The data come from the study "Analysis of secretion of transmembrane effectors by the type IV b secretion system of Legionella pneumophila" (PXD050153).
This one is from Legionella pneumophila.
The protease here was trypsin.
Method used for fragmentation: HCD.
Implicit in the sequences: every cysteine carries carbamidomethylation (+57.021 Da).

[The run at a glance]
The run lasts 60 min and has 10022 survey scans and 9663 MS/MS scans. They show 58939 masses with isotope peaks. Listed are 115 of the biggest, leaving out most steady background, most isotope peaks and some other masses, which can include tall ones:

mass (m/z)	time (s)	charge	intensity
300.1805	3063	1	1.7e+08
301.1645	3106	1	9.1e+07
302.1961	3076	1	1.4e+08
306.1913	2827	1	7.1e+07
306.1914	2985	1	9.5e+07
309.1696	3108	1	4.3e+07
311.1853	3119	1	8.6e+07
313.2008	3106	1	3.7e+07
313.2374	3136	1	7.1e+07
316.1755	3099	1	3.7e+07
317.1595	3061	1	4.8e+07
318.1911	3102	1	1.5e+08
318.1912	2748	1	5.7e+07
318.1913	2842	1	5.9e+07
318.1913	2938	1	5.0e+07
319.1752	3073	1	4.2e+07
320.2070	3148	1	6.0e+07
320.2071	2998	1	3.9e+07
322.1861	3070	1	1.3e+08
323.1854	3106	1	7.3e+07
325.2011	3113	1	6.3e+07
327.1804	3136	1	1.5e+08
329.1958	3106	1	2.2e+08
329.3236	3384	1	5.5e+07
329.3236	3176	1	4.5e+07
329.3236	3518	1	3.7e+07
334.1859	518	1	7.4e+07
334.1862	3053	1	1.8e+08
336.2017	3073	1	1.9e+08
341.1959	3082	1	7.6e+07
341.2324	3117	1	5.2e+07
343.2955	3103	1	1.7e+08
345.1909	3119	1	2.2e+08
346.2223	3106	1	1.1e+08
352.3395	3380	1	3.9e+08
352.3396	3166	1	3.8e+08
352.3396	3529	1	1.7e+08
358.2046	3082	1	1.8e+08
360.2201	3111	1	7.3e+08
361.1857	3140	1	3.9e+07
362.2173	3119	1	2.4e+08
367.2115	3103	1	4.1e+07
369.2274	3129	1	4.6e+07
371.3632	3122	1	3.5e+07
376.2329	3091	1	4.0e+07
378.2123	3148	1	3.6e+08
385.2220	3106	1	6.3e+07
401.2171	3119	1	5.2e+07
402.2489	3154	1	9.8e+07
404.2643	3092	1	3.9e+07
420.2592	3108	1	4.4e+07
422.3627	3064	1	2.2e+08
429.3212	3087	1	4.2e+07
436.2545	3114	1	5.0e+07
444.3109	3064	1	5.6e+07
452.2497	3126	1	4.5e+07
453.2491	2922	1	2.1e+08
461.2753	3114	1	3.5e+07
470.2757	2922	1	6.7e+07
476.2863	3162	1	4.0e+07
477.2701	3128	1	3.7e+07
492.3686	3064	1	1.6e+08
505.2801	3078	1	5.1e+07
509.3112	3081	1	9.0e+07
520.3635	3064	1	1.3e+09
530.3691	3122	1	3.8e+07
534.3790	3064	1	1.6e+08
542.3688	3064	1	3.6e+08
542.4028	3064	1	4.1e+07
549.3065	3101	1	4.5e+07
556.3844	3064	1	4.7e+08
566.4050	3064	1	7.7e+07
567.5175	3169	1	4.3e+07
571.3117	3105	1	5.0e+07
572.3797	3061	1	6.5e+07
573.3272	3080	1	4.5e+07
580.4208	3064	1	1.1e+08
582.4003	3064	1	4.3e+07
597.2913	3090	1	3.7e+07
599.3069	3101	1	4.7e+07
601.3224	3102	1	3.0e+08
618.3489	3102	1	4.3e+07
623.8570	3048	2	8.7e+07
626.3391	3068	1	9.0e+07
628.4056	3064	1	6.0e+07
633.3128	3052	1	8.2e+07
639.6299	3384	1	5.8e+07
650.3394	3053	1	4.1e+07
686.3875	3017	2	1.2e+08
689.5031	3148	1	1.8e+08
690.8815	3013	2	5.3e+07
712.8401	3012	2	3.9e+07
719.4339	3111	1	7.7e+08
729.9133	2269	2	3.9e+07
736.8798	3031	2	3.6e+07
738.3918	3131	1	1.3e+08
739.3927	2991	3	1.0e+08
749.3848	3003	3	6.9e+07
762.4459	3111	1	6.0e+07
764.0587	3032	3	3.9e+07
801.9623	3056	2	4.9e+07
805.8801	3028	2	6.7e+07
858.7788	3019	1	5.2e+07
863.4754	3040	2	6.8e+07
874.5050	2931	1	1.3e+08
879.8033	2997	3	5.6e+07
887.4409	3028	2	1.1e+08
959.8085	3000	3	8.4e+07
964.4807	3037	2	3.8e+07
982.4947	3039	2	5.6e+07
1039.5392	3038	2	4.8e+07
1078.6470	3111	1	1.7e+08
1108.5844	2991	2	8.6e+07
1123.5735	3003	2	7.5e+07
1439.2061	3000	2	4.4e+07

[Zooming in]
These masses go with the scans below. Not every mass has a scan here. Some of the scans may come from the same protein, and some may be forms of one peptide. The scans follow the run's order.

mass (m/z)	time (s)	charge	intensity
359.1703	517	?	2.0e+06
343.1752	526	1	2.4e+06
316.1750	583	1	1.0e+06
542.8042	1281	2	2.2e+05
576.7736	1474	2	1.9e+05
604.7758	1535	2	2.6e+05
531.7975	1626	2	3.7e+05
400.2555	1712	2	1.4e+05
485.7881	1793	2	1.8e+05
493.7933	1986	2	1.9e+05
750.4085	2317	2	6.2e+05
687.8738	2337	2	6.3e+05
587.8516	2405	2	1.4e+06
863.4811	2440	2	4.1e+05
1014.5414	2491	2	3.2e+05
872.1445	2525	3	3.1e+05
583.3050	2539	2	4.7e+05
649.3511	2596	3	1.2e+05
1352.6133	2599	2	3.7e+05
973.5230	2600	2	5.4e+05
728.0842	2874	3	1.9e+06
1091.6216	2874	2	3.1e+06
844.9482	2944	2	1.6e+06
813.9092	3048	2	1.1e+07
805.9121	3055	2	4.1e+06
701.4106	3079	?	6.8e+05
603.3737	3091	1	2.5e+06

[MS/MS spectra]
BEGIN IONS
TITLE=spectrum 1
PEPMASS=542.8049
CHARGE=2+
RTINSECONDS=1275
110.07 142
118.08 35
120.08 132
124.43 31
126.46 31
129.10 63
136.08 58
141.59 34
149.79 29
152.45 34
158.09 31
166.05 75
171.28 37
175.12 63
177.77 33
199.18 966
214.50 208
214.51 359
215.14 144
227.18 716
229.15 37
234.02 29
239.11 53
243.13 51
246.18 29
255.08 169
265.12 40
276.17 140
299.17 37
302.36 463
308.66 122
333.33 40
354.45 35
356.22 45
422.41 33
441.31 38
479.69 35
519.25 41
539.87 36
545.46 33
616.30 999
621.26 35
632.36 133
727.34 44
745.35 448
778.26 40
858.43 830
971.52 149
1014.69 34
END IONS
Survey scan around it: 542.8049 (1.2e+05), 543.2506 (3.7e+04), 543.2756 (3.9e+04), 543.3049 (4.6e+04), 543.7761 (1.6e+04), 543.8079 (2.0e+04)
Best match: ILIEPNETR
Est. probability: 99%
From: Acyl-coenzyme A dehydrogenase (JBK99_01050, A0AAN5PXL8)
Matched peaks: 616.30 y5, 199.18 a2, 858.43 y7, 227.18 b2, 745.35 y6, 971.52 y8, 215.14 internal-IE-CO, 276.17 y2, 308.66 y5++, 175.12 y1, 243.13 internal-IE, 356.22 internal-LIE, 727.34 y6-H2O, 519.25 y4, 158.09 y1-NH3

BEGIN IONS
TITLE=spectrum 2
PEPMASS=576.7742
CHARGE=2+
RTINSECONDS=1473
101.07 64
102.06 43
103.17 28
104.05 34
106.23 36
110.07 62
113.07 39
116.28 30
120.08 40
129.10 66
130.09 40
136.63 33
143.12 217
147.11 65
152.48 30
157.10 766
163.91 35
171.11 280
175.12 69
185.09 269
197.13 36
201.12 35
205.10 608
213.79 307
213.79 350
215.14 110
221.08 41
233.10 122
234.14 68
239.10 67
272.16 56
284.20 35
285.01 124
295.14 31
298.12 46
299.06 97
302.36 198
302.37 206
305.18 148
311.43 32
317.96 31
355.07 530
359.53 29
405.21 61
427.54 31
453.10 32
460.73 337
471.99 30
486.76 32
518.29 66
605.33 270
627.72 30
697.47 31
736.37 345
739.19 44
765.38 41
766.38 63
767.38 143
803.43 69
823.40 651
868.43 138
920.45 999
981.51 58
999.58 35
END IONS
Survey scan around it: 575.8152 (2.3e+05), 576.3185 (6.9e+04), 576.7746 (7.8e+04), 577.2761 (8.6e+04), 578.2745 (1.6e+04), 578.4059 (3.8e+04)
Best match: TMPSMSITER
Est. probability: 99%
From: Acyl-coenzyme A dehydrogenase (JBK99_01050, A0AAN5PXL8)
Matched peaks: 920.45 y8, 823.40 y7, 205.10 a2, 736.37 y6, 460.73 y8++, 605.33 y5, 233.10 b2, 175.12 y1, 518.29 y4, 405.21 y3, 102.06 imm E, 104.05 imm M

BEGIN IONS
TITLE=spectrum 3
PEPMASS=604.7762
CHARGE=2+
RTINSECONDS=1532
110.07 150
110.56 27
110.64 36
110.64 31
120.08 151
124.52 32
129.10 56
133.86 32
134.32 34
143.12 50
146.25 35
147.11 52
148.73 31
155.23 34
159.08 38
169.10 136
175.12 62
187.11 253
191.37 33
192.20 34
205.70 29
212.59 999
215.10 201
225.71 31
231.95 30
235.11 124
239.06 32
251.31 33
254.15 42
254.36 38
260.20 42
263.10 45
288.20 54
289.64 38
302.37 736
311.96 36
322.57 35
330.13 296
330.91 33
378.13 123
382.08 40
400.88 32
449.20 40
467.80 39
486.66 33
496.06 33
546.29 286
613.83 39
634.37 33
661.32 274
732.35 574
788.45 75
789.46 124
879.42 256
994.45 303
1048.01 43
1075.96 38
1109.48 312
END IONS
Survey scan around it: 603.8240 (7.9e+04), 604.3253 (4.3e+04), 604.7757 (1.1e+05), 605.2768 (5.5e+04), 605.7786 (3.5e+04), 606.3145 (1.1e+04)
Best match: VDDFADEELR
Est. probability: 99%
From: Acyl-coenzyme A dehydrogenase (JBK99_01050, A0AAN5PXL8)
Matched peaks: 732.35 y6, 1109.48 y9, 994.45 y8, 330.13 b3, 546.29 y4, 661.32 y5, 879.42 y7, 187.11 a2, 215.10 b2, 120.08 imm F, 235.11 internal-DF-CO, 378.13 internal-DDF, 175.12 y1, 288.20 y2, 263.10 internal-DF

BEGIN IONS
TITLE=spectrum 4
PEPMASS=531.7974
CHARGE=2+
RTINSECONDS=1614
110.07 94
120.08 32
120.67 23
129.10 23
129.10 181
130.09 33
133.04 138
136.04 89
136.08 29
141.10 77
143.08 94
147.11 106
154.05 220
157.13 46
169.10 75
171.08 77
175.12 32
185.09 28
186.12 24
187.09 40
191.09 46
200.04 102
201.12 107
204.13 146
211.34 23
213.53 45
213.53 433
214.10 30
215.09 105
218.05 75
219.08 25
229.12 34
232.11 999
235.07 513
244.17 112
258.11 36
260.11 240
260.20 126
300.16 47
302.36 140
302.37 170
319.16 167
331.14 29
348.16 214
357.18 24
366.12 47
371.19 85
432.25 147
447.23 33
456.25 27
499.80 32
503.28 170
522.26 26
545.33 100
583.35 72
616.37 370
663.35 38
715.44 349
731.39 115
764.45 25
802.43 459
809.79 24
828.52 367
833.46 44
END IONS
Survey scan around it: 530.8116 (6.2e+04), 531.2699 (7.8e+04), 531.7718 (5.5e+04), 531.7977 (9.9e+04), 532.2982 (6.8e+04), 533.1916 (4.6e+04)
Best match: SM[Oxidation]IVLGGELK
Est. probability: 99%
From: Acyl-coenzyme A dehydrogenase (JBK99_01050, A0AAN5PXL8)
Matched peaks: 235.07 b2, 616.37 y6, 828.52 y8, 715.44 y7, 348.16 b3, 129.10 y1-H2O, 503.28 y5, 260.20 y2, 147.11 y1, 171.08 b2-CH4SO, 300.16 internal-GEL, 130.09 y1-NH3, 447.23 b4, 499.80 precursor-CH4SO++, 357.18 internal-LGGE

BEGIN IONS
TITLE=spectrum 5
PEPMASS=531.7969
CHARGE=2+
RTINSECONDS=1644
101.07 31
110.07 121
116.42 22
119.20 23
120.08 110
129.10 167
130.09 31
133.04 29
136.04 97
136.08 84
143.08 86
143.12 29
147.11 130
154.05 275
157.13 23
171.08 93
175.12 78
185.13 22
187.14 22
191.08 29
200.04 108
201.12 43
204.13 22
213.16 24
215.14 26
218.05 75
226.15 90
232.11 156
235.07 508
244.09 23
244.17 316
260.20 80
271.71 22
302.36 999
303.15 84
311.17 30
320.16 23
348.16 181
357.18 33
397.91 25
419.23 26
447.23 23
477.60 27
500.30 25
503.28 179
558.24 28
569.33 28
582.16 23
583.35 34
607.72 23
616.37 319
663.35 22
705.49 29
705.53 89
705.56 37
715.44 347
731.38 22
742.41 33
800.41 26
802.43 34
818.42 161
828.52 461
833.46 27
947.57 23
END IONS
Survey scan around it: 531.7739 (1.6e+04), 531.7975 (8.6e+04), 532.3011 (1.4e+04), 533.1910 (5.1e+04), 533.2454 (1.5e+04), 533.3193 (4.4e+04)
Same precursor as scan 4. The peaks in common include scan 4's b3, b4, y1, y2, y5, y6, y7 and y8.
Best match: SM[Oxidation]IVLGGELK
Est. probability: 99%
From: Acyl-coenzyme A dehydrogenase (JBK99_01050, A0AAN5PXL8)
Matched peaks: 235.07 b2, 828.52 y8, 715.44 y7, 616.37 y6, 348.16 b3, 503.28 y5, 129.10 y1-H2O, 147.11 y1, 171.08 b2-CH4SO, 260.20 y2, 357.18 internal-LGGE, 130.09 y1-NH3, 419.23 a4, 244.09 internal-GGE, 320.16 a3, 447.23 b4

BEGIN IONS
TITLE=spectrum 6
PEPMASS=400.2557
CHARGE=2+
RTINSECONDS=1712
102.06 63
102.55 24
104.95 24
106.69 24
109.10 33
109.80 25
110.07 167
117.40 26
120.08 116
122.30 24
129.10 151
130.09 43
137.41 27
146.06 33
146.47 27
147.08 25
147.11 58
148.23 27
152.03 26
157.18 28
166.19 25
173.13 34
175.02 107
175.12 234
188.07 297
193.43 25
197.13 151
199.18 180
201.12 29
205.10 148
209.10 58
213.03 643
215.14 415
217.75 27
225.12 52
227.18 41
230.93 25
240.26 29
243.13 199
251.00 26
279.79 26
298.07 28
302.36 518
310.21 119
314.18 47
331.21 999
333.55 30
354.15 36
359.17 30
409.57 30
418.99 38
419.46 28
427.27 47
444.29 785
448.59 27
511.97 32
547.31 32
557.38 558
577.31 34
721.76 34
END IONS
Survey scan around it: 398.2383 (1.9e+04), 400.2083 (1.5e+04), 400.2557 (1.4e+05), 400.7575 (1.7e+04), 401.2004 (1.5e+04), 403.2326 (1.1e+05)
Best match: ELIIGVR
Est. probability: 30%
Runners-up: ELILGVR (30%); something else (40%)
I/L variants: identical fragment masses.
From: Acyl-coenzyme A dehydrogenase (JBK99_01050, A0AAN5PXL8), if the peptide is right
Matched peaks (first sequence): 331.21 y3, 444.29 y4, 557.38 y5, 215.14 a2, 175.12 y1, 243.13 b2, 199.18 internal-LI-CO, 102.06 a1, 225.12 b2-H2O, 314.18 y3-NH3, 427.27 y4-NH3, 227.18 internal-LI

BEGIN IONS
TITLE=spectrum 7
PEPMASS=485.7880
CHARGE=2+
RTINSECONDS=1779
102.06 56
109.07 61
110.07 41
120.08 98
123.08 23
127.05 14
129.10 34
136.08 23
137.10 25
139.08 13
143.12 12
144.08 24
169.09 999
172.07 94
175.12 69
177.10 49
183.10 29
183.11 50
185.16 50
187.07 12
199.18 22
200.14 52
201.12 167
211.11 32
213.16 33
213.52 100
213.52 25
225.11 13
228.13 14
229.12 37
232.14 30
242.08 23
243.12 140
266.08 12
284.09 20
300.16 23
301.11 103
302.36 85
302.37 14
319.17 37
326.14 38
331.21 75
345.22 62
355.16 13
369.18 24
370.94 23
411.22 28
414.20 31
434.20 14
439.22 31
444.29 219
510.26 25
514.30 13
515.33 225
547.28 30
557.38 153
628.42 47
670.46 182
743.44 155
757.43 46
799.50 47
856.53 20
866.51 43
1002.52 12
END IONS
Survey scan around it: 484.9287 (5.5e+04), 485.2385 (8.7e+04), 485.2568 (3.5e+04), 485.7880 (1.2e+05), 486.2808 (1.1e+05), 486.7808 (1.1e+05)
Best match: NGELILGVR
Est. probability: 99%
From: Acyl-coenzyme A dehydrogenase (JBK99_01050, A0AAN5PXL8)
Matched peaks: 444.29 y4, 670.46 y6, 557.38 y5, 301.11 b3, 172.07 b2, 331.21 y3, 175.12 y1, 102.06 imm E, 799.50 y7, 414.20 b4, 510.26 b5-NH3, 144.08 a2, 300.16 internal-GEL, 856.53 y8, 284.09 b3-NH3

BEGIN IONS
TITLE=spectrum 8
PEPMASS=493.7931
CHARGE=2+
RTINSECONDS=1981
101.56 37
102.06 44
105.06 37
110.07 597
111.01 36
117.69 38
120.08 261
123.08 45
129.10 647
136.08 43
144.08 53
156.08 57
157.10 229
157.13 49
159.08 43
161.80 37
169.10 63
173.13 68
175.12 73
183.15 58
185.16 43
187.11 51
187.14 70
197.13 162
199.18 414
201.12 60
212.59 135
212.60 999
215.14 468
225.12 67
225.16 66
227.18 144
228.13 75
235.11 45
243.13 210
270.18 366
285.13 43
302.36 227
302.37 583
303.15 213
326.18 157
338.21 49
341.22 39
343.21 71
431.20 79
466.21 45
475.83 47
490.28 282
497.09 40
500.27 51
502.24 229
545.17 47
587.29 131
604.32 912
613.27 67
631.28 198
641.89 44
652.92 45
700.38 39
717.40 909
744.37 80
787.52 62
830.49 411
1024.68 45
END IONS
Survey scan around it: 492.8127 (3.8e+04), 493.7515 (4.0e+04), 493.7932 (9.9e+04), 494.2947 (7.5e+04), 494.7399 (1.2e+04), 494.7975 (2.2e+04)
Best match: GVIINFPAR
Est. probability: 99%
From: Acyl-coenzyme A dehydrogenase (JBK99_01050, A0AAN5PXL8)
Matched peaks: 604.32 y5, 717.40 y6, 129.10 a2, 199.18 internal-II-CO, 830.49 y7, 270.18 b3, 490.28 y4, 120.08 imm F, 157.10 b2, 326.18 y3-NH3, 227.18 internal-II, 587.29 y5-NH3, 228.13 internal-IN, 175.12 y1, 343.21 y3, 169.10 internal-PA, 700.38 y6-NH3, 341.22 internal-IIN

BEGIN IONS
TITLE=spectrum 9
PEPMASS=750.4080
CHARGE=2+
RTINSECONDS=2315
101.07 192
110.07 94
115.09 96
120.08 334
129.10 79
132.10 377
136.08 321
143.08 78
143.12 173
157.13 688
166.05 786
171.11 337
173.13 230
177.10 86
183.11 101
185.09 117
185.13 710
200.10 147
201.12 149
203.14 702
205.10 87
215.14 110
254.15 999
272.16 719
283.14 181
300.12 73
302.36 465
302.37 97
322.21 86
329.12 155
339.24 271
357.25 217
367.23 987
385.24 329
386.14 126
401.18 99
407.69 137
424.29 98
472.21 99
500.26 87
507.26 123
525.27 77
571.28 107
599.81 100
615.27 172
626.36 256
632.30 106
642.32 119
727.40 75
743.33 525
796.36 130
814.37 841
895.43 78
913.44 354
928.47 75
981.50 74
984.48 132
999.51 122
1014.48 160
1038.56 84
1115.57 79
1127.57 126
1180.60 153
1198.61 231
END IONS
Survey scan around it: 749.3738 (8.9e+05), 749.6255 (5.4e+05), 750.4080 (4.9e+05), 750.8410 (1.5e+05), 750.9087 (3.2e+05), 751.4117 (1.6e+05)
Best match: AISLPSSASGGAQAVAL
Est. probability: 99%
From: Acyl-coenzyme A dehydrogenase (JBK99_01050, A0AAN5PXL8)
Matched peaks: 254.15 b3-H2O, 367.23 b4-H2O, 272.16 b3, 185.13 b2, 203.14 y2, 157.13 a2, 132.10 y1, 171.11 internal-AV, 385.24 b4, 1198.61 b14, 173.13 internal-IS-CO, 357.25 a4, 101.07 imm Q, 143.12 internal-AV-CO, 1180.60 b14-H2O, 201.12 internal-IS, 200.10 internal-AQ, 1127.57 b13, 999.51 b12, 185.09 internal-PS, 183.11 internal-IS-H2O, 1115.57 y13, 727.40 b8, 928.47 b11, 981.50 b12-H2O

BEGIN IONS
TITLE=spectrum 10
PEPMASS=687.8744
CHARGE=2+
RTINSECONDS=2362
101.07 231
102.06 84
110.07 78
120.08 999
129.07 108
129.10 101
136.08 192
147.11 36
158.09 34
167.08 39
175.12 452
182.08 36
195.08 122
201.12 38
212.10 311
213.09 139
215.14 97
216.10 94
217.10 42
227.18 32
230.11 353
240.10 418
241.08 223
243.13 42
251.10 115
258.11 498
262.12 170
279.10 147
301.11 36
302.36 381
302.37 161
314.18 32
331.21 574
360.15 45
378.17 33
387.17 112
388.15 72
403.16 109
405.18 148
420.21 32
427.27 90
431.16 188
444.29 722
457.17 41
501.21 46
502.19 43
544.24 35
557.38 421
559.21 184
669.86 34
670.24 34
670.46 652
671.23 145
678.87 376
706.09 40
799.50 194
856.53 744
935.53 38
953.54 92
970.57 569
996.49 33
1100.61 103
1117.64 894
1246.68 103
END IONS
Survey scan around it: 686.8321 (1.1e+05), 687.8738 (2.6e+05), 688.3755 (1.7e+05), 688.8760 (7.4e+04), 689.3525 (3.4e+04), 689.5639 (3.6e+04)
Relative to scan 7, this peptide measures about 404.17 Da heavier. The peaks in common include that scan's y1, y3, y4, y5, y6, y7 and y8.
Best match: QEFNGELILGVR
Est. probability: 99%
From: Acyl-coenzyme A dehydrogenase (JBK99_01050, A0AAN5PXL8)
Matched peaks: 120.08 imm F, 1117.64 y10, 856.53 y8, 444.29 y4, 670.46 y6, 331.21 y3, 970.57 y9, 258.11 b2, 175.12 y1, 557.38 y5, 240.10 b2-H2O, 678.87 precursor-H2O++, 230.11 a2, 101.07 a1, 241.08 b2-NH3, 799.50 y7, 559.21 b5-NH3, 262.12 internal-FN, 405.18 b3, 387.17 b3-H2O, 1246.68 y11, 1100.61 y10-NH3, 215.14 internal-EL-CO, 953.54 y9-NH3, 427.27 y4-NH3, 102.06 imm E, 388.15 b3-NH3, 501.21 b4-H2O, 502.19 b4-NH3, 243.13 internal-EL, 301.11 internal-NGE, 158.09 y1-NH3, 314.18 y3-NH3, 227.18 internal-LI

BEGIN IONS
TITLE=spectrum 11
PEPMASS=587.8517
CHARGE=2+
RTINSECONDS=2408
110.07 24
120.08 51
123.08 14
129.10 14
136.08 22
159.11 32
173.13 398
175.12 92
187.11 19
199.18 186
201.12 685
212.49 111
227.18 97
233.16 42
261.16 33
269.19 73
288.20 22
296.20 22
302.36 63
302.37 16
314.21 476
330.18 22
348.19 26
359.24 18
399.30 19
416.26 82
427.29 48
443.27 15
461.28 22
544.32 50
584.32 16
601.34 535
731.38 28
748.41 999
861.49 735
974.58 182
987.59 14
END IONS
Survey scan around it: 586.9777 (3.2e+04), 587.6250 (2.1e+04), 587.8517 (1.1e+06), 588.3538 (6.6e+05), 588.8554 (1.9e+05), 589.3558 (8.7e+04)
Best match: SLIIFGQGAIR
Est. probability: 99%
From: Acyl-coenzyme A dehydrogenase (JBK99_01050, A0AAN5PXL8)
Matched peaks: 748.41 y7, 861.49 y8, 201.12 b2, 601.34 y6, 314.21 b3, 173.13 a2, 199.18 internal-LI-CO, 974.58 y9, 227.18 internal-LI, 175.12 y1, 416.26 y4, 120.08 imm F, 544.32 y5, 427.29 b4, 233.16 internal-IF-CO, 261.16 internal-IF, 731.38 y7-NH3, 288.20 y2, 296.20 b3-H2O, 399.30 a4, 359.24 y3, 584.32 y6-NH3

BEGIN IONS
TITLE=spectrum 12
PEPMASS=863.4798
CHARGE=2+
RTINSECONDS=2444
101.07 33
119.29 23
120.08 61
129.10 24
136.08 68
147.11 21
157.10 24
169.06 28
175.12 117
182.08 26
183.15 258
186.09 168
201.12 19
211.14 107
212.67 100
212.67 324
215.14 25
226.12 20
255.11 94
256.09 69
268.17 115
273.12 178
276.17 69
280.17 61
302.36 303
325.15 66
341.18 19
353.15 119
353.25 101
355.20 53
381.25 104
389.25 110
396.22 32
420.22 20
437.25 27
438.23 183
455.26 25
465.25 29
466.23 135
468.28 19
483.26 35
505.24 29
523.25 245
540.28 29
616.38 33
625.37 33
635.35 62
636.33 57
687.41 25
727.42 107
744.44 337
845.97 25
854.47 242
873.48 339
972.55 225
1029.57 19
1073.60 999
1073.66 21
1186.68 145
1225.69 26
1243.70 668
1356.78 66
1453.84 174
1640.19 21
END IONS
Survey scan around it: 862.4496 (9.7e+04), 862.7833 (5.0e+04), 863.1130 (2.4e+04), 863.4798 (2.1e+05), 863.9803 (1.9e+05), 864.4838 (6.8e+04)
Best match: QGSPIGITVEGANILTR
Est. probability: 99%
From: Acyl-coenzyme A dehydrogenase (JBK99_01050, A0AAN5PXL8)
Matched peaks: 1073.60 y10, 1243.70 y12, 873.48 y8, 744.44 y7, 183.15 internal-PI-CO, 523.25 b6-NH3, 854.47 precursor-H2O++, 972.55 y9, 273.12 b3, 1453.84 y14, 186.09 b2, 1186.68 y11, 466.23 b5-NH3, 353.15 b4-NH3, 175.12 y1, 268.17 internal-PIG, 389.25 y3, 727.42 y14++, 211.14 internal-PI, 381.25 internal-PIGI, 255.11 b3-H2O, 256.09 b3-NH3, 276.17 y2, 1356.78 y13, 635.35 b7-H2O, 636.33 b7-NH3, 355.20 internal-GSPI, 483.26 b5, 101.07 a1, 616.38 y5, 465.25 b5-H2O, 540.28 b6, 169.06 b2-NH3, 1225.69 y12-H2O, 687.41 y6, 455.26 a5, 215.14 internal-IT, 201.12 internal-TV

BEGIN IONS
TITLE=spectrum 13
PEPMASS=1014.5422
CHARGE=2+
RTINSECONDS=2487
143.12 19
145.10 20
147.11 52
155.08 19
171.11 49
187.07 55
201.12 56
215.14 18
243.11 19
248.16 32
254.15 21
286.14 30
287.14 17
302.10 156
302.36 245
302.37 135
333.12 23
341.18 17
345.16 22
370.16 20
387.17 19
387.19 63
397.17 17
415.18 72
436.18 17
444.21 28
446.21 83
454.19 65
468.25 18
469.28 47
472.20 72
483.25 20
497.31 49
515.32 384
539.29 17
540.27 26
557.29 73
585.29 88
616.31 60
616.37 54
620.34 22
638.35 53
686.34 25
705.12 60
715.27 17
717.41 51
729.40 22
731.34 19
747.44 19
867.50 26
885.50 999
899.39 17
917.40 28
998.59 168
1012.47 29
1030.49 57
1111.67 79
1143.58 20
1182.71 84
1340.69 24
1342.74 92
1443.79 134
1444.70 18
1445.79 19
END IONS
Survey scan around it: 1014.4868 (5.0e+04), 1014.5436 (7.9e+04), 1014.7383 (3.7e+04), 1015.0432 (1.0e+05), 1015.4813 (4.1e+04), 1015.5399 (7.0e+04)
Best match: GEDIGITCALIPATTPGITK
Est. probability: 99%
From: Acyl-coenzyme A dehydrogenase (JBK99_01050, A0AAN5PXL8)
Matched peaks: 885.50 y9, 515.32 y5, 998.59 y10, 302.10 b3, 1443.79 y14, 1342.74 y13, 585.29 b6, 1182.71 y12, 446.21 internal-ITCA, 1111.67 y11, 557.29 a6, 415.18 b4, 472.20 b5, 454.19 b5-H2O, 387.19 a4, 1030.49 b10, 187.07 b2, 616.37 y6, 147.11 y1, 717.41 y7, 497.31 y5-H2O, 171.11 internal-IG, 248.16 y2, 286.14 internal-DIG, 1012.47 b10-H2O, 917.40 b9, 444.21 a5, 867.50 y9-H2O, 686.34 b7, 333.12 internal-TCA, 345.16 internal-CAL, 1143.58 b11, 155.08 internal-PG, 143.12 internal-IG-CO, 468.25 internal-PATTP, 215.14 internal-IT, 899.39 b9-H2O, 397.17 b4-H2O

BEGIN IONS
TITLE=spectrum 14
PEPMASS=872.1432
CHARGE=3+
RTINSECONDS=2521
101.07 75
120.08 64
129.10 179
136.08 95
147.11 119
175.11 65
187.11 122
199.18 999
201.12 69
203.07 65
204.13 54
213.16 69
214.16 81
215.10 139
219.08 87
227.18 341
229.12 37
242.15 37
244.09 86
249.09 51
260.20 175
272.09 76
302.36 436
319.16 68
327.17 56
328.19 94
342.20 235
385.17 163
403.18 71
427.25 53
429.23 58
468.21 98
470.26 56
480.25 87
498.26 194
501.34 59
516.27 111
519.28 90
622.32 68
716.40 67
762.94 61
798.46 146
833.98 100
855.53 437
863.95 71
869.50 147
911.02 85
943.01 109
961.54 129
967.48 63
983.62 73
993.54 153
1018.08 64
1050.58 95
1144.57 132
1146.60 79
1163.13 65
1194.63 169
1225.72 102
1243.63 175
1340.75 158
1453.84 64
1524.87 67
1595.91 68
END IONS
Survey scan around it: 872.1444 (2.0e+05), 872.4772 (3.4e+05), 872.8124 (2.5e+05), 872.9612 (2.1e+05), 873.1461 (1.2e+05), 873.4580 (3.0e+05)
Best match: IIDSSLTM[Oxidation]AAAAIDNGAKPSVAGAILK
Est. probability: 99%
From: Acyl-coenzyme A dehydrogenase (JBK99_01050, A0AAN5PXL8)
Matched peaks: 199.18 a2, 855.53 y9, 227.18 b2, 342.20 b3, 498.26 b5-H2O, 129.10 y1-H2O, 260.20 y2, 1194.63 y25++, 1340.75 y14, 993.54 y21++, 869.50 y19++, 798.46 y17++, 961.54 y21-CH4SO++, 187.11 internal-SV, 147.11 y1, 516.27 b5, 943.01 y20++, 1225.72 y13, 833.98 y18++, 219.08 internal-M[Oxidation]A, 911.02 y20-CH4SO++, 983.62 y10, 403.18 internal-IDSS, 201.12 internal-SL, 1595.91 y17, 1524.87 y16, 203.07 internal-DS, 1453.84 y15, 762.94 y16++, 501.34 y5, 429.23 b4, 249.09 internal-TM[Oxidation], 229.12 internal-ID, 242.15 internal-GAI

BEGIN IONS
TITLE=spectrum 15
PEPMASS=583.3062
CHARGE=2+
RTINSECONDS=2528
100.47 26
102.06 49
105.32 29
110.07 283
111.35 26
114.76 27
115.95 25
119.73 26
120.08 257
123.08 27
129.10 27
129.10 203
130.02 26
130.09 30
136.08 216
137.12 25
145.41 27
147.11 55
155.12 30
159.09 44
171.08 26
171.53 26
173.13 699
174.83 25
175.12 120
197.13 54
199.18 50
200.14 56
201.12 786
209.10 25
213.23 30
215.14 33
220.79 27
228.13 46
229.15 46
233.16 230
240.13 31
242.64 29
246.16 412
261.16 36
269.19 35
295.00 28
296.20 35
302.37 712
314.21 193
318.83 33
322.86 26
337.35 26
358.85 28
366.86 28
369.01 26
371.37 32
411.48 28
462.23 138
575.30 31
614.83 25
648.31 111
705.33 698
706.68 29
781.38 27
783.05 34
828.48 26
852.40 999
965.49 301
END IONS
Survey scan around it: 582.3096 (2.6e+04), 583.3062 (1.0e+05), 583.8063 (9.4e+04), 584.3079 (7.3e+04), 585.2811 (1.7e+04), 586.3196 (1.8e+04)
Best match: SLIFGWTDAR
Est. probability: 99%
From: Acyl-coenzyme A dehydrogenase (JBK99_01050, A0AAN5PXL8)
Matched peaks: 852.40 y7, 201.12 b2, 173.13 a2, 705.33 y6, 246.16 y2, 965.49 y8, 120.08 imm F, 233.16 internal-IF-CO, 314.21 b3, 462.23 y4, 175.12 y1, 648.31 y5, 159.09 imm W, 261.16 internal-IF, 296.20 b3-H2O

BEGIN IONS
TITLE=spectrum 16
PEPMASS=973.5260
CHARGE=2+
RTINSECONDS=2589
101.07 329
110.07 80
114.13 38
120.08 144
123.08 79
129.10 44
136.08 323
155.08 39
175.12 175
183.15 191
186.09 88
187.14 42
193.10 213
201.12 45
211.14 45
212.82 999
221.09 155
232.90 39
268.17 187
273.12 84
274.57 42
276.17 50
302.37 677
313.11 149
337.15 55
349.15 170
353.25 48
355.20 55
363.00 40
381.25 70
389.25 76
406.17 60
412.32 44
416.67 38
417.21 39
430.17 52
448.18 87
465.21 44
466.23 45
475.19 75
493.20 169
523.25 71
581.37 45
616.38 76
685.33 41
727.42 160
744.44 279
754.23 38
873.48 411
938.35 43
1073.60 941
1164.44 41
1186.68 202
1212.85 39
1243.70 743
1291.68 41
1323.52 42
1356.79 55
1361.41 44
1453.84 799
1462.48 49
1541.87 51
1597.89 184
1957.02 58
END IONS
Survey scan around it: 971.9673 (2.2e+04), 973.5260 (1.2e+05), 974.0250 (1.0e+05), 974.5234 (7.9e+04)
Against scan 12, the neutral mass is about 220.09 Da heavier. Shared peaks include that scan's y7, y8, y10, y11, y12, y13, y14 and y14++. Moved by the same mass: scan 12's b2 to 406.17 (b4 here), b3 to 493.20 (b5 here).
Best match: GYQGSPIGITVEGANILTR
Est. probability: 99%
From: Acyl-coenzyme A dehydrogenase (JBK99_01050, A0AAN5PXL8)
Matched peaks: 1073.60 y10, 1453.84 y14, 1243.70 y12, 873.48 y8, 101.07 imm Q, 136.08 imm Y, 744.44 y7, 193.10 a2, 1186.68 y11, 183.15 internal-PI-CO, 268.17 internal-PIG, 1597.89 y16, 175.12 y1, 349.15 b3, 493.20 b5, 727.42 y14++, 221.09 b2, 186.09 internal-QG, 273.12 internal-QGS, 389.25 y3, 616.38 y5, 475.19 b5-H2O, 381.25 internal-PIGI, 406.17 b4, 1356.79 y13, 355.20 internal-GSPI, 276.17 y2, 201.12 internal-TV, 581.37 internal-PIGITV, 211.14 internal-PI, 465.21 a5, 685.33 b7-H2O

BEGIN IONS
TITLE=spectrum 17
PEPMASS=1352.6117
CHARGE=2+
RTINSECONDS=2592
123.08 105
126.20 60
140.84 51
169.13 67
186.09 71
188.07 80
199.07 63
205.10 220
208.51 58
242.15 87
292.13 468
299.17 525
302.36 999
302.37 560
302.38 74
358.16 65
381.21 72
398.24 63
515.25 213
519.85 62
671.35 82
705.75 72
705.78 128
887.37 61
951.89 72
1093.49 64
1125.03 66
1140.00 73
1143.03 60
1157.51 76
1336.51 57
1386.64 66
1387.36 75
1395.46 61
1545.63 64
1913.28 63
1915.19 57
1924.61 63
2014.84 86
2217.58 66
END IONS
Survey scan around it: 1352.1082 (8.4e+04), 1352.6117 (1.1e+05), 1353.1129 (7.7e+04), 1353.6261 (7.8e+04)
Best match: unidentified

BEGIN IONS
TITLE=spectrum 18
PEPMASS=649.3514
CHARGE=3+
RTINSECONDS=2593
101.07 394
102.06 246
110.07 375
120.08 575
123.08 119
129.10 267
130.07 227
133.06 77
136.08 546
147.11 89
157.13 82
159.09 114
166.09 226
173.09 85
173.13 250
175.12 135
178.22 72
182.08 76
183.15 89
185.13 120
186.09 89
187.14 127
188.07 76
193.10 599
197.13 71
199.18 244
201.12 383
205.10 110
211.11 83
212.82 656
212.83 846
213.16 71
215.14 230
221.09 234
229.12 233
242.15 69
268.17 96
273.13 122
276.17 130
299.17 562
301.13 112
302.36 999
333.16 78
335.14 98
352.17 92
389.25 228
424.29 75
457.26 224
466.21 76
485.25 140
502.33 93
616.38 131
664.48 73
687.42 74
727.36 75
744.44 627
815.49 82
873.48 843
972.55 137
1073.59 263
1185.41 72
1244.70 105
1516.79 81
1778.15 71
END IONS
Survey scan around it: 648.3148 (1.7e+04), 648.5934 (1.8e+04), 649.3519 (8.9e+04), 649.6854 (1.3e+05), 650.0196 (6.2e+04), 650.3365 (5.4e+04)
The same neutral mass as scan 16, at another charge and at about the same time. Shared peaks include that scan's b2, y1, y2, y3, y5, y7, y8 and y10.
Best match: GYQGSPIGITVEGANILTR
Est. probability: 99%
From: Acyl-coenzyme A dehydrogenase (JBK99_01050, A0AAN5PXL8)
Matched peaks: 873.48 y8, 744.44 y7, 193.10 a2, 299.17 internal-ANI, 136.08 imm Y, 101.07 imm Q, 1073.59 y10, 102.06 imm E, 221.09 b2, 389.25 y3, 972.55 y9, 175.12 y1, 616.38 y5, 276.17 y2, 268.17 internal-PIG, 502.33 y4, 687.42 y6

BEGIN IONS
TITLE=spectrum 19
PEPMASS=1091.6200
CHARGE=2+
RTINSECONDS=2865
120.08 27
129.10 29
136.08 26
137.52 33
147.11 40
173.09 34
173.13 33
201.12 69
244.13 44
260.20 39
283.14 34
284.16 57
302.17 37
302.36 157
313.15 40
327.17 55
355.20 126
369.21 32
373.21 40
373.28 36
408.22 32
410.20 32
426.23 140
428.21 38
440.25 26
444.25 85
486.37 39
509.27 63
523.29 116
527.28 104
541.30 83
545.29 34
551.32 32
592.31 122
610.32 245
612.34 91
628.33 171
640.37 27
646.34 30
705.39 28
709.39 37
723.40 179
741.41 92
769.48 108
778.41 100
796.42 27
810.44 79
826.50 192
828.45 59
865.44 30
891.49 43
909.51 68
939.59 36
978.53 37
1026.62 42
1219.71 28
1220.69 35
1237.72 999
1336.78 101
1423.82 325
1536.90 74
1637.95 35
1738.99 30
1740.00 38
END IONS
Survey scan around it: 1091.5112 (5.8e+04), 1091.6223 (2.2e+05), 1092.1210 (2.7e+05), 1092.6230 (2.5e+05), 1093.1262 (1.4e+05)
Best match: SITAATTISVPNSLGPGELLLK
Est. probability: 99%
From: Acyl-coenzyme A dehydrogenase (JBK99_01050, A0AAN5PXL8)
Matched peaks: 1237.72 y12, 1423.82 y14, 826.50 y8, 628.33 b7-H2O, 426.23 b5-H2O, 355.20 b4-H2O, 769.48 y7, 527.28 b6-H2O, 1336.78 y13, 741.41 b8-H2O, 444.25 b5, 1536.90 y15, 201.12 b2, 828.45 b9-H2O, 284.16 b3-H2O, 244.13 internal-TAA, 1026.62 y10, 373.21 b4, 147.11 y1, 486.37 y4, 260.20 y2, 1740.00 y17 isotope, 302.17 b3, 373.28 y3, 939.59 y9, 1220.69 y12-NH3, 1637.95 y16, 545.29 b6, 173.09 internal-TA, 173.13 a2, 646.34 b7, 1738.99 y17, 129.10 y1-H2O, 1219.71 y12-H2O

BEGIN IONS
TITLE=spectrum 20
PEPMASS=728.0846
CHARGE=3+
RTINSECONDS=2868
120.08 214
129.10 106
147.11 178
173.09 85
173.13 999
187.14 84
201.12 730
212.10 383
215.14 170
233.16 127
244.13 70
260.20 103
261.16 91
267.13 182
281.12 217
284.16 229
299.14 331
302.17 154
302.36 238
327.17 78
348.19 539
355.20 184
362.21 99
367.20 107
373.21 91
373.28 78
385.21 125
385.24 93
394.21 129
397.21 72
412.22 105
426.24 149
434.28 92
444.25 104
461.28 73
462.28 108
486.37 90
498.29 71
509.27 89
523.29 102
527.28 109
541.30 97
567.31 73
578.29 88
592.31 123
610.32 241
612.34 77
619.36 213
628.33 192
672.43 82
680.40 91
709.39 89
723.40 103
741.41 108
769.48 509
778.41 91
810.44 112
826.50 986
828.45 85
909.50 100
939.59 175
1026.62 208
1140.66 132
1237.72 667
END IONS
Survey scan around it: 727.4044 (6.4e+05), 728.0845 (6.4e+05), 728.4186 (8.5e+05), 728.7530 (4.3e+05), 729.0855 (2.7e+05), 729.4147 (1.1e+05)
The same neutral mass as scan 19, in a different charge state and at about the same time. Shared peaks include that scan's y2, y3, y4, y7, y8, y9, y10 and y12.
Best match: SITAATTISVPNSLGPGELLLK
Est. probability: 99%
From: Acyl-coenzyme A dehydrogenase (JBK99_01050, A0AAN5PXL8)
Matched peaks: 173.13 a2, 826.50 y8, 201.12 b2, 1237.72 y12, 769.48 y7, 212.10 internal-PN, 299.14 internal-PNS, 284.16 b3-H2O, 281.12 internal-PNS-H2O, 619.36 y12++, 1026.62 y10, 628.33 b7-H2O, 355.20 b4-H2O, 147.11 y1, 939.59 y9, 215.14 internal-IT, 302.17 b3, 426.24 b5-H2O, 1140.66 y11, 527.28 b6-H2O, 741.41 b8-H2O, 129.10 y1-H2O, 412.22 internal-PNSL, 444.25 b5, 260.20 y2, 385.24 y7++, 373.21 b4, 486.37 y4, 173.09 internal-TA, 828.45 b9-H2O, 187.14 y3++, 672.43 y6, 373.28 y3, 397.21 internal-PGEL, 244.13 internal-TAA

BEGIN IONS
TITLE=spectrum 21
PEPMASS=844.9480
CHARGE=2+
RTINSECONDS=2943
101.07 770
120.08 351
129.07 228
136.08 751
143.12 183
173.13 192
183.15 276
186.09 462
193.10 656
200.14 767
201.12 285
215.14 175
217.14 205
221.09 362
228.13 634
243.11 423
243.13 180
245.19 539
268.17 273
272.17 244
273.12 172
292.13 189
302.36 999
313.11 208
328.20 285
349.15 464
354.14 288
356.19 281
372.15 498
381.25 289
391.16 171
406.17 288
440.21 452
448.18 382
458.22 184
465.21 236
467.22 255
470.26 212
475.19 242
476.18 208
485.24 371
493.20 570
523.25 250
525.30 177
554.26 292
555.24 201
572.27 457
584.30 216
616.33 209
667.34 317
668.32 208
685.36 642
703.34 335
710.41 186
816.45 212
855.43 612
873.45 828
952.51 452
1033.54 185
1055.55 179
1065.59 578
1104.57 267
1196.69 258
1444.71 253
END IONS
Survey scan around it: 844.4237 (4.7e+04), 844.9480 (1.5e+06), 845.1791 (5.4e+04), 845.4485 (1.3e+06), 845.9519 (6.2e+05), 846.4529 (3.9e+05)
Relative to scan 18, the neutral mass is about 257.15 Da lighter. Recurring here: that scan's b2. Moved by the same mass: that scan's y4 to 245.19 (y2 here), y8 to 616.33 (y6 here), y10 to 816.45 (y8 here).
Best match: GYQGSPIGITVEGANIL
Est. probability: 99%
From: Acyl-coenzyme A dehydrogenase (JBK99_01050, A0AAN5PXL8)
Matched peaks: 873.45 b9, 101.07 imm Q, 136.08 imm Y, 193.10 a2, 855.43 b9-H2O, 493.20 b5, 245.19 y2, 372.15 internal-EGAN, 349.15 b3, 243.11 internal-GAN, 221.09 b2, 703.34 b7, 381.25 internal-PIGI, 406.17 b4, 356.19 internal-GANI, 268.17 internal-PIG, 1196.69 y12, 1444.71 b15, 475.19 b5-H2O, 465.21 a5, 816.45 y8, 470.26 y5-NH3, 616.33 y6, 476.18 b5-NH3, 1055.55 b11-H2O, 273.12 internal-QGS

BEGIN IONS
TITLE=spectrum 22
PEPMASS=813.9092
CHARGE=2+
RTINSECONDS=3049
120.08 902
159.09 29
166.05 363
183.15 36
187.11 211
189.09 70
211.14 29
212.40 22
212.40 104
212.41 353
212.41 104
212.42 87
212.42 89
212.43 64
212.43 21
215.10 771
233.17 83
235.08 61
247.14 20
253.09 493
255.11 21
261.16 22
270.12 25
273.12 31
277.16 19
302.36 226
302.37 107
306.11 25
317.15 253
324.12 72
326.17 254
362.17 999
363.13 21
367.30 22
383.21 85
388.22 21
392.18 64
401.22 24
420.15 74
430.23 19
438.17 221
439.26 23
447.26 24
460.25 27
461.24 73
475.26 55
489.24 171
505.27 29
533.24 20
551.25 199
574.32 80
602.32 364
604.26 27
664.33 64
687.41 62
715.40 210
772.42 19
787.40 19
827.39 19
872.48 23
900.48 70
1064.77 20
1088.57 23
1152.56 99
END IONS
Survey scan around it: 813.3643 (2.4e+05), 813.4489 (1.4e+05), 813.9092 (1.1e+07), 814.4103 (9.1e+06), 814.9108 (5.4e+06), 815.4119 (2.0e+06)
Best match: DVFIPLDYLIGGASM[Oxidation]
Est. probability: 99%
From: Acyl-coenzyme A dehydrogenase (JBK99_01050, A0AAN5PXL8)
Matched peaks: 362.17 b3, 120.08 imm F, 215.10 b2, 253.09 y2, 602.32 internal-PLDYL, 166.05 y1, 326.17 internal-PLD, 438.17 y5, 187.11 a2, 715.40 internal-PLDYLI, 551.25 y6, 489.24 internal-PLDY, 1152.56 y11, 233.17 internal-FI-CO, 420.15 y5-H2O, 324.12 y3, 189.09 y2-CH4SO, 664.33 y7, 392.18 internal-LDY, 235.08 y2-H2O, 475.26 b4, 183.15 internal-IP-CO, 273.12 internal-GGAS, 211.14 internal-IP, 505.27 internal-LDYL, 306.11 y3-H2O, 447.26 a4, 439.26 internal-IPLD, 1088.57 y11-CH4SO, 261.16 internal-FI, 363.13 y4-H2O, 247.14 internal-VF, 533.24 y6-H2O, 827.39 y8, 277.16 internal-YL

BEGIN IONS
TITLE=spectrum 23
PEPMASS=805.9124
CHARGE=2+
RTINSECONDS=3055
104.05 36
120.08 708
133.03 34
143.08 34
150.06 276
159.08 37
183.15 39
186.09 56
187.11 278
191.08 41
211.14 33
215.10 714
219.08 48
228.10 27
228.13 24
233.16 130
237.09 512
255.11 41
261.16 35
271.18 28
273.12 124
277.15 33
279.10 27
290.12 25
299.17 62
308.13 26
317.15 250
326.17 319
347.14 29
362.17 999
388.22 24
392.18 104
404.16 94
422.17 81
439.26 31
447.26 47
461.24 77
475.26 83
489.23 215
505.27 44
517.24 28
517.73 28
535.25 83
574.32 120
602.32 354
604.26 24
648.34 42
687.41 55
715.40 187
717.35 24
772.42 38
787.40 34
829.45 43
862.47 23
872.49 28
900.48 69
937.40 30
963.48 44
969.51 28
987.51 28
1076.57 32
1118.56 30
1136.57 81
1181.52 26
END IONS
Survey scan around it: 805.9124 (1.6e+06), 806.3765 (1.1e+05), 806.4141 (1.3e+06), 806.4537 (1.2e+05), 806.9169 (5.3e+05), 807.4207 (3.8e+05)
Against scan 22, the neutral mass is about 15.99 Da lighter. Recurring here: scan 22's b2, b3 and b4. Moved by the same mass: that scan's y1 to 150.06, y2 to 237.09, y3 to 308.13, y5 to 422.17, y6 to 535.25.
Best match: DVFIPLDYLIGGASM
Est. probability: 99%
From: Acyl-coenzyme A dehydrogenase (JBK99_01050, A0AAN5PXL8)
Matched peaks: 362.17 b3, 215.10 b2, 120.08 imm F, 237.09 y2, 602.32 internal-PLDYL, 326.17 internal-PLD, 187.11 a2, 150.06 y1, 489.23 internal-PLDY, 715.40 internal-PLDYLI, 233.16 internal-FI-CO, 273.12 internal-GGAS, 392.18 internal-LDY, 404.16 y5-H2O, 475.26 b4, 535.25 y6, 1136.57 y11, 422.17 y5, 299.17 internal-IGGA, 186.09 internal-GGA, 219.08 y2-H2O, 447.26 a4, 505.27 internal-LDYL, 963.48 b8, 648.34 y7, 183.15 internal-IP-CO, 159.08 internal-AS, 104.05 imm M, 261.16 internal-FI, 211.14 internal-IP, 277.15 internal-YL, 1076.57 b9, 439.26 internal-IPLD, 1118.56 y11-H2O, 347.14 y4-H2O, 517.24 y6-H2O, 279.10 internal-DY, 308.13 y3, 290.12 y3-H2O, 228.13 internal-IGG

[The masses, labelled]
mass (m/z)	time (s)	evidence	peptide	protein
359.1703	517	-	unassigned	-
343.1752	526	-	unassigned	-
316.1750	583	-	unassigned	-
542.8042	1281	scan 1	ILIEPNETR	Acyl-coenzyme A dehydrogenase (A0AAN5PXL8)
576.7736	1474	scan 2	TMPSMSITER	Acyl-coenzyme A dehydrogenase (A0AAN5PXL8)
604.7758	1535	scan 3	VDDFADEELR	Acyl-coenzyme A dehydrogenase (A0AAN5PXL8)
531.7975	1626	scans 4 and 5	SM[Oxidation]IVLGGELK	Acyl-coenzyme A dehydrogenase (A0AAN5PXL8)
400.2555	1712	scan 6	ELIIGVR (only a guess)	Acyl-coenzyme A dehydrogenase (A0AAN5PXL8), if the peptide is right
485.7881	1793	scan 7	NGELILGVR	Acyl-coenzyme A dehydrogenase (A0AAN5PXL8)
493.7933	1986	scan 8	GVIINFPAR	Acyl-coenzyme A dehydrogenase (A0AAN5PXL8)
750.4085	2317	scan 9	AISLPSSASGGAQAVAL	Acyl-coenzyme A dehydrogenase (A0AAN5PXL8)
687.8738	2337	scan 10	QEFNGELILGVR	Acyl-coenzyme A dehydrogenase (A0AAN5PXL8)
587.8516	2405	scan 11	SLIIFGQGAIR	Acyl-coenzyme A dehydrogenase (A0AAN5PXL8)
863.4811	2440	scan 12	QGSPIGITVEGANILTR	Acyl-coenzyme A dehydrogenase (A0AAN5PXL8)
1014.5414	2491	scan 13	GEDIGITCALIPATTPGITK	Acyl-coenzyme A dehydrogenase (A0AAN5PXL8)
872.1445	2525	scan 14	IIDSSLTM[Oxidation]AAAAIDNGAKPSVAGAILK	Acyl-coenzyme A dehydrogenase (A0AAN5PXL8)
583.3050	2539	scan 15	SLIFGWTDAR	Acyl-coenzyme A dehydrogenase (A0AAN5PXL8)
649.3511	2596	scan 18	GYQGSPIGITVEGANILTR	Acyl-coenzyme A dehydrogenase (A0AAN5PXL8)
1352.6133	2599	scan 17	unassigned	-
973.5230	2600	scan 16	GYQGSPIGITVEGANILTR	Acyl-coenzyme A dehydrogenase (A0AAN5PXL8)
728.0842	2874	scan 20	SITAATTISVPNSLGPGELLLK	Acyl-coenzyme A dehydrogenase (A0AAN5PXL8)
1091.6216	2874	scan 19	SITAATTISVPNSLGPGELLLK	Acyl-coenzyme A dehydrogenase (A0AAN5PXL8)
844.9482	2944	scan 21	GYQGSPIGITVEGANIL	Acyl-coenzyme A dehydrogenase (A0AAN5PXL8)
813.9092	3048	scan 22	DVFIPLDYLIGGASM[Oxidation]	Acyl-coenzyme A dehydrogenase (A0AAN5PXL8)
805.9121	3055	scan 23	DVFIPLDYLIGGASM	Acyl-coenzyme A dehydrogenase (A0AAN5PXL8)
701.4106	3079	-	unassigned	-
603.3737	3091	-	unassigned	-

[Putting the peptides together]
- Scans 1, 2, 3, 4, 5, 7, 8, 9, 10, 11, 12, 13, 14, 15, 16, 18, 19, 20, 21, 22 and 23: 17 peptides of Acyl-coenzyme A dehydrogenase (JBK99_01050, A0AAN5PXL8). These scans cover residues 83-92, 198-219, 265-276, 309-328, 348-362, 379-395, 430-456, 490-519, 557-566, 596-605, 661-669, 700-708 and 793-802 of its 828 residues. Scan 6 may belong here too.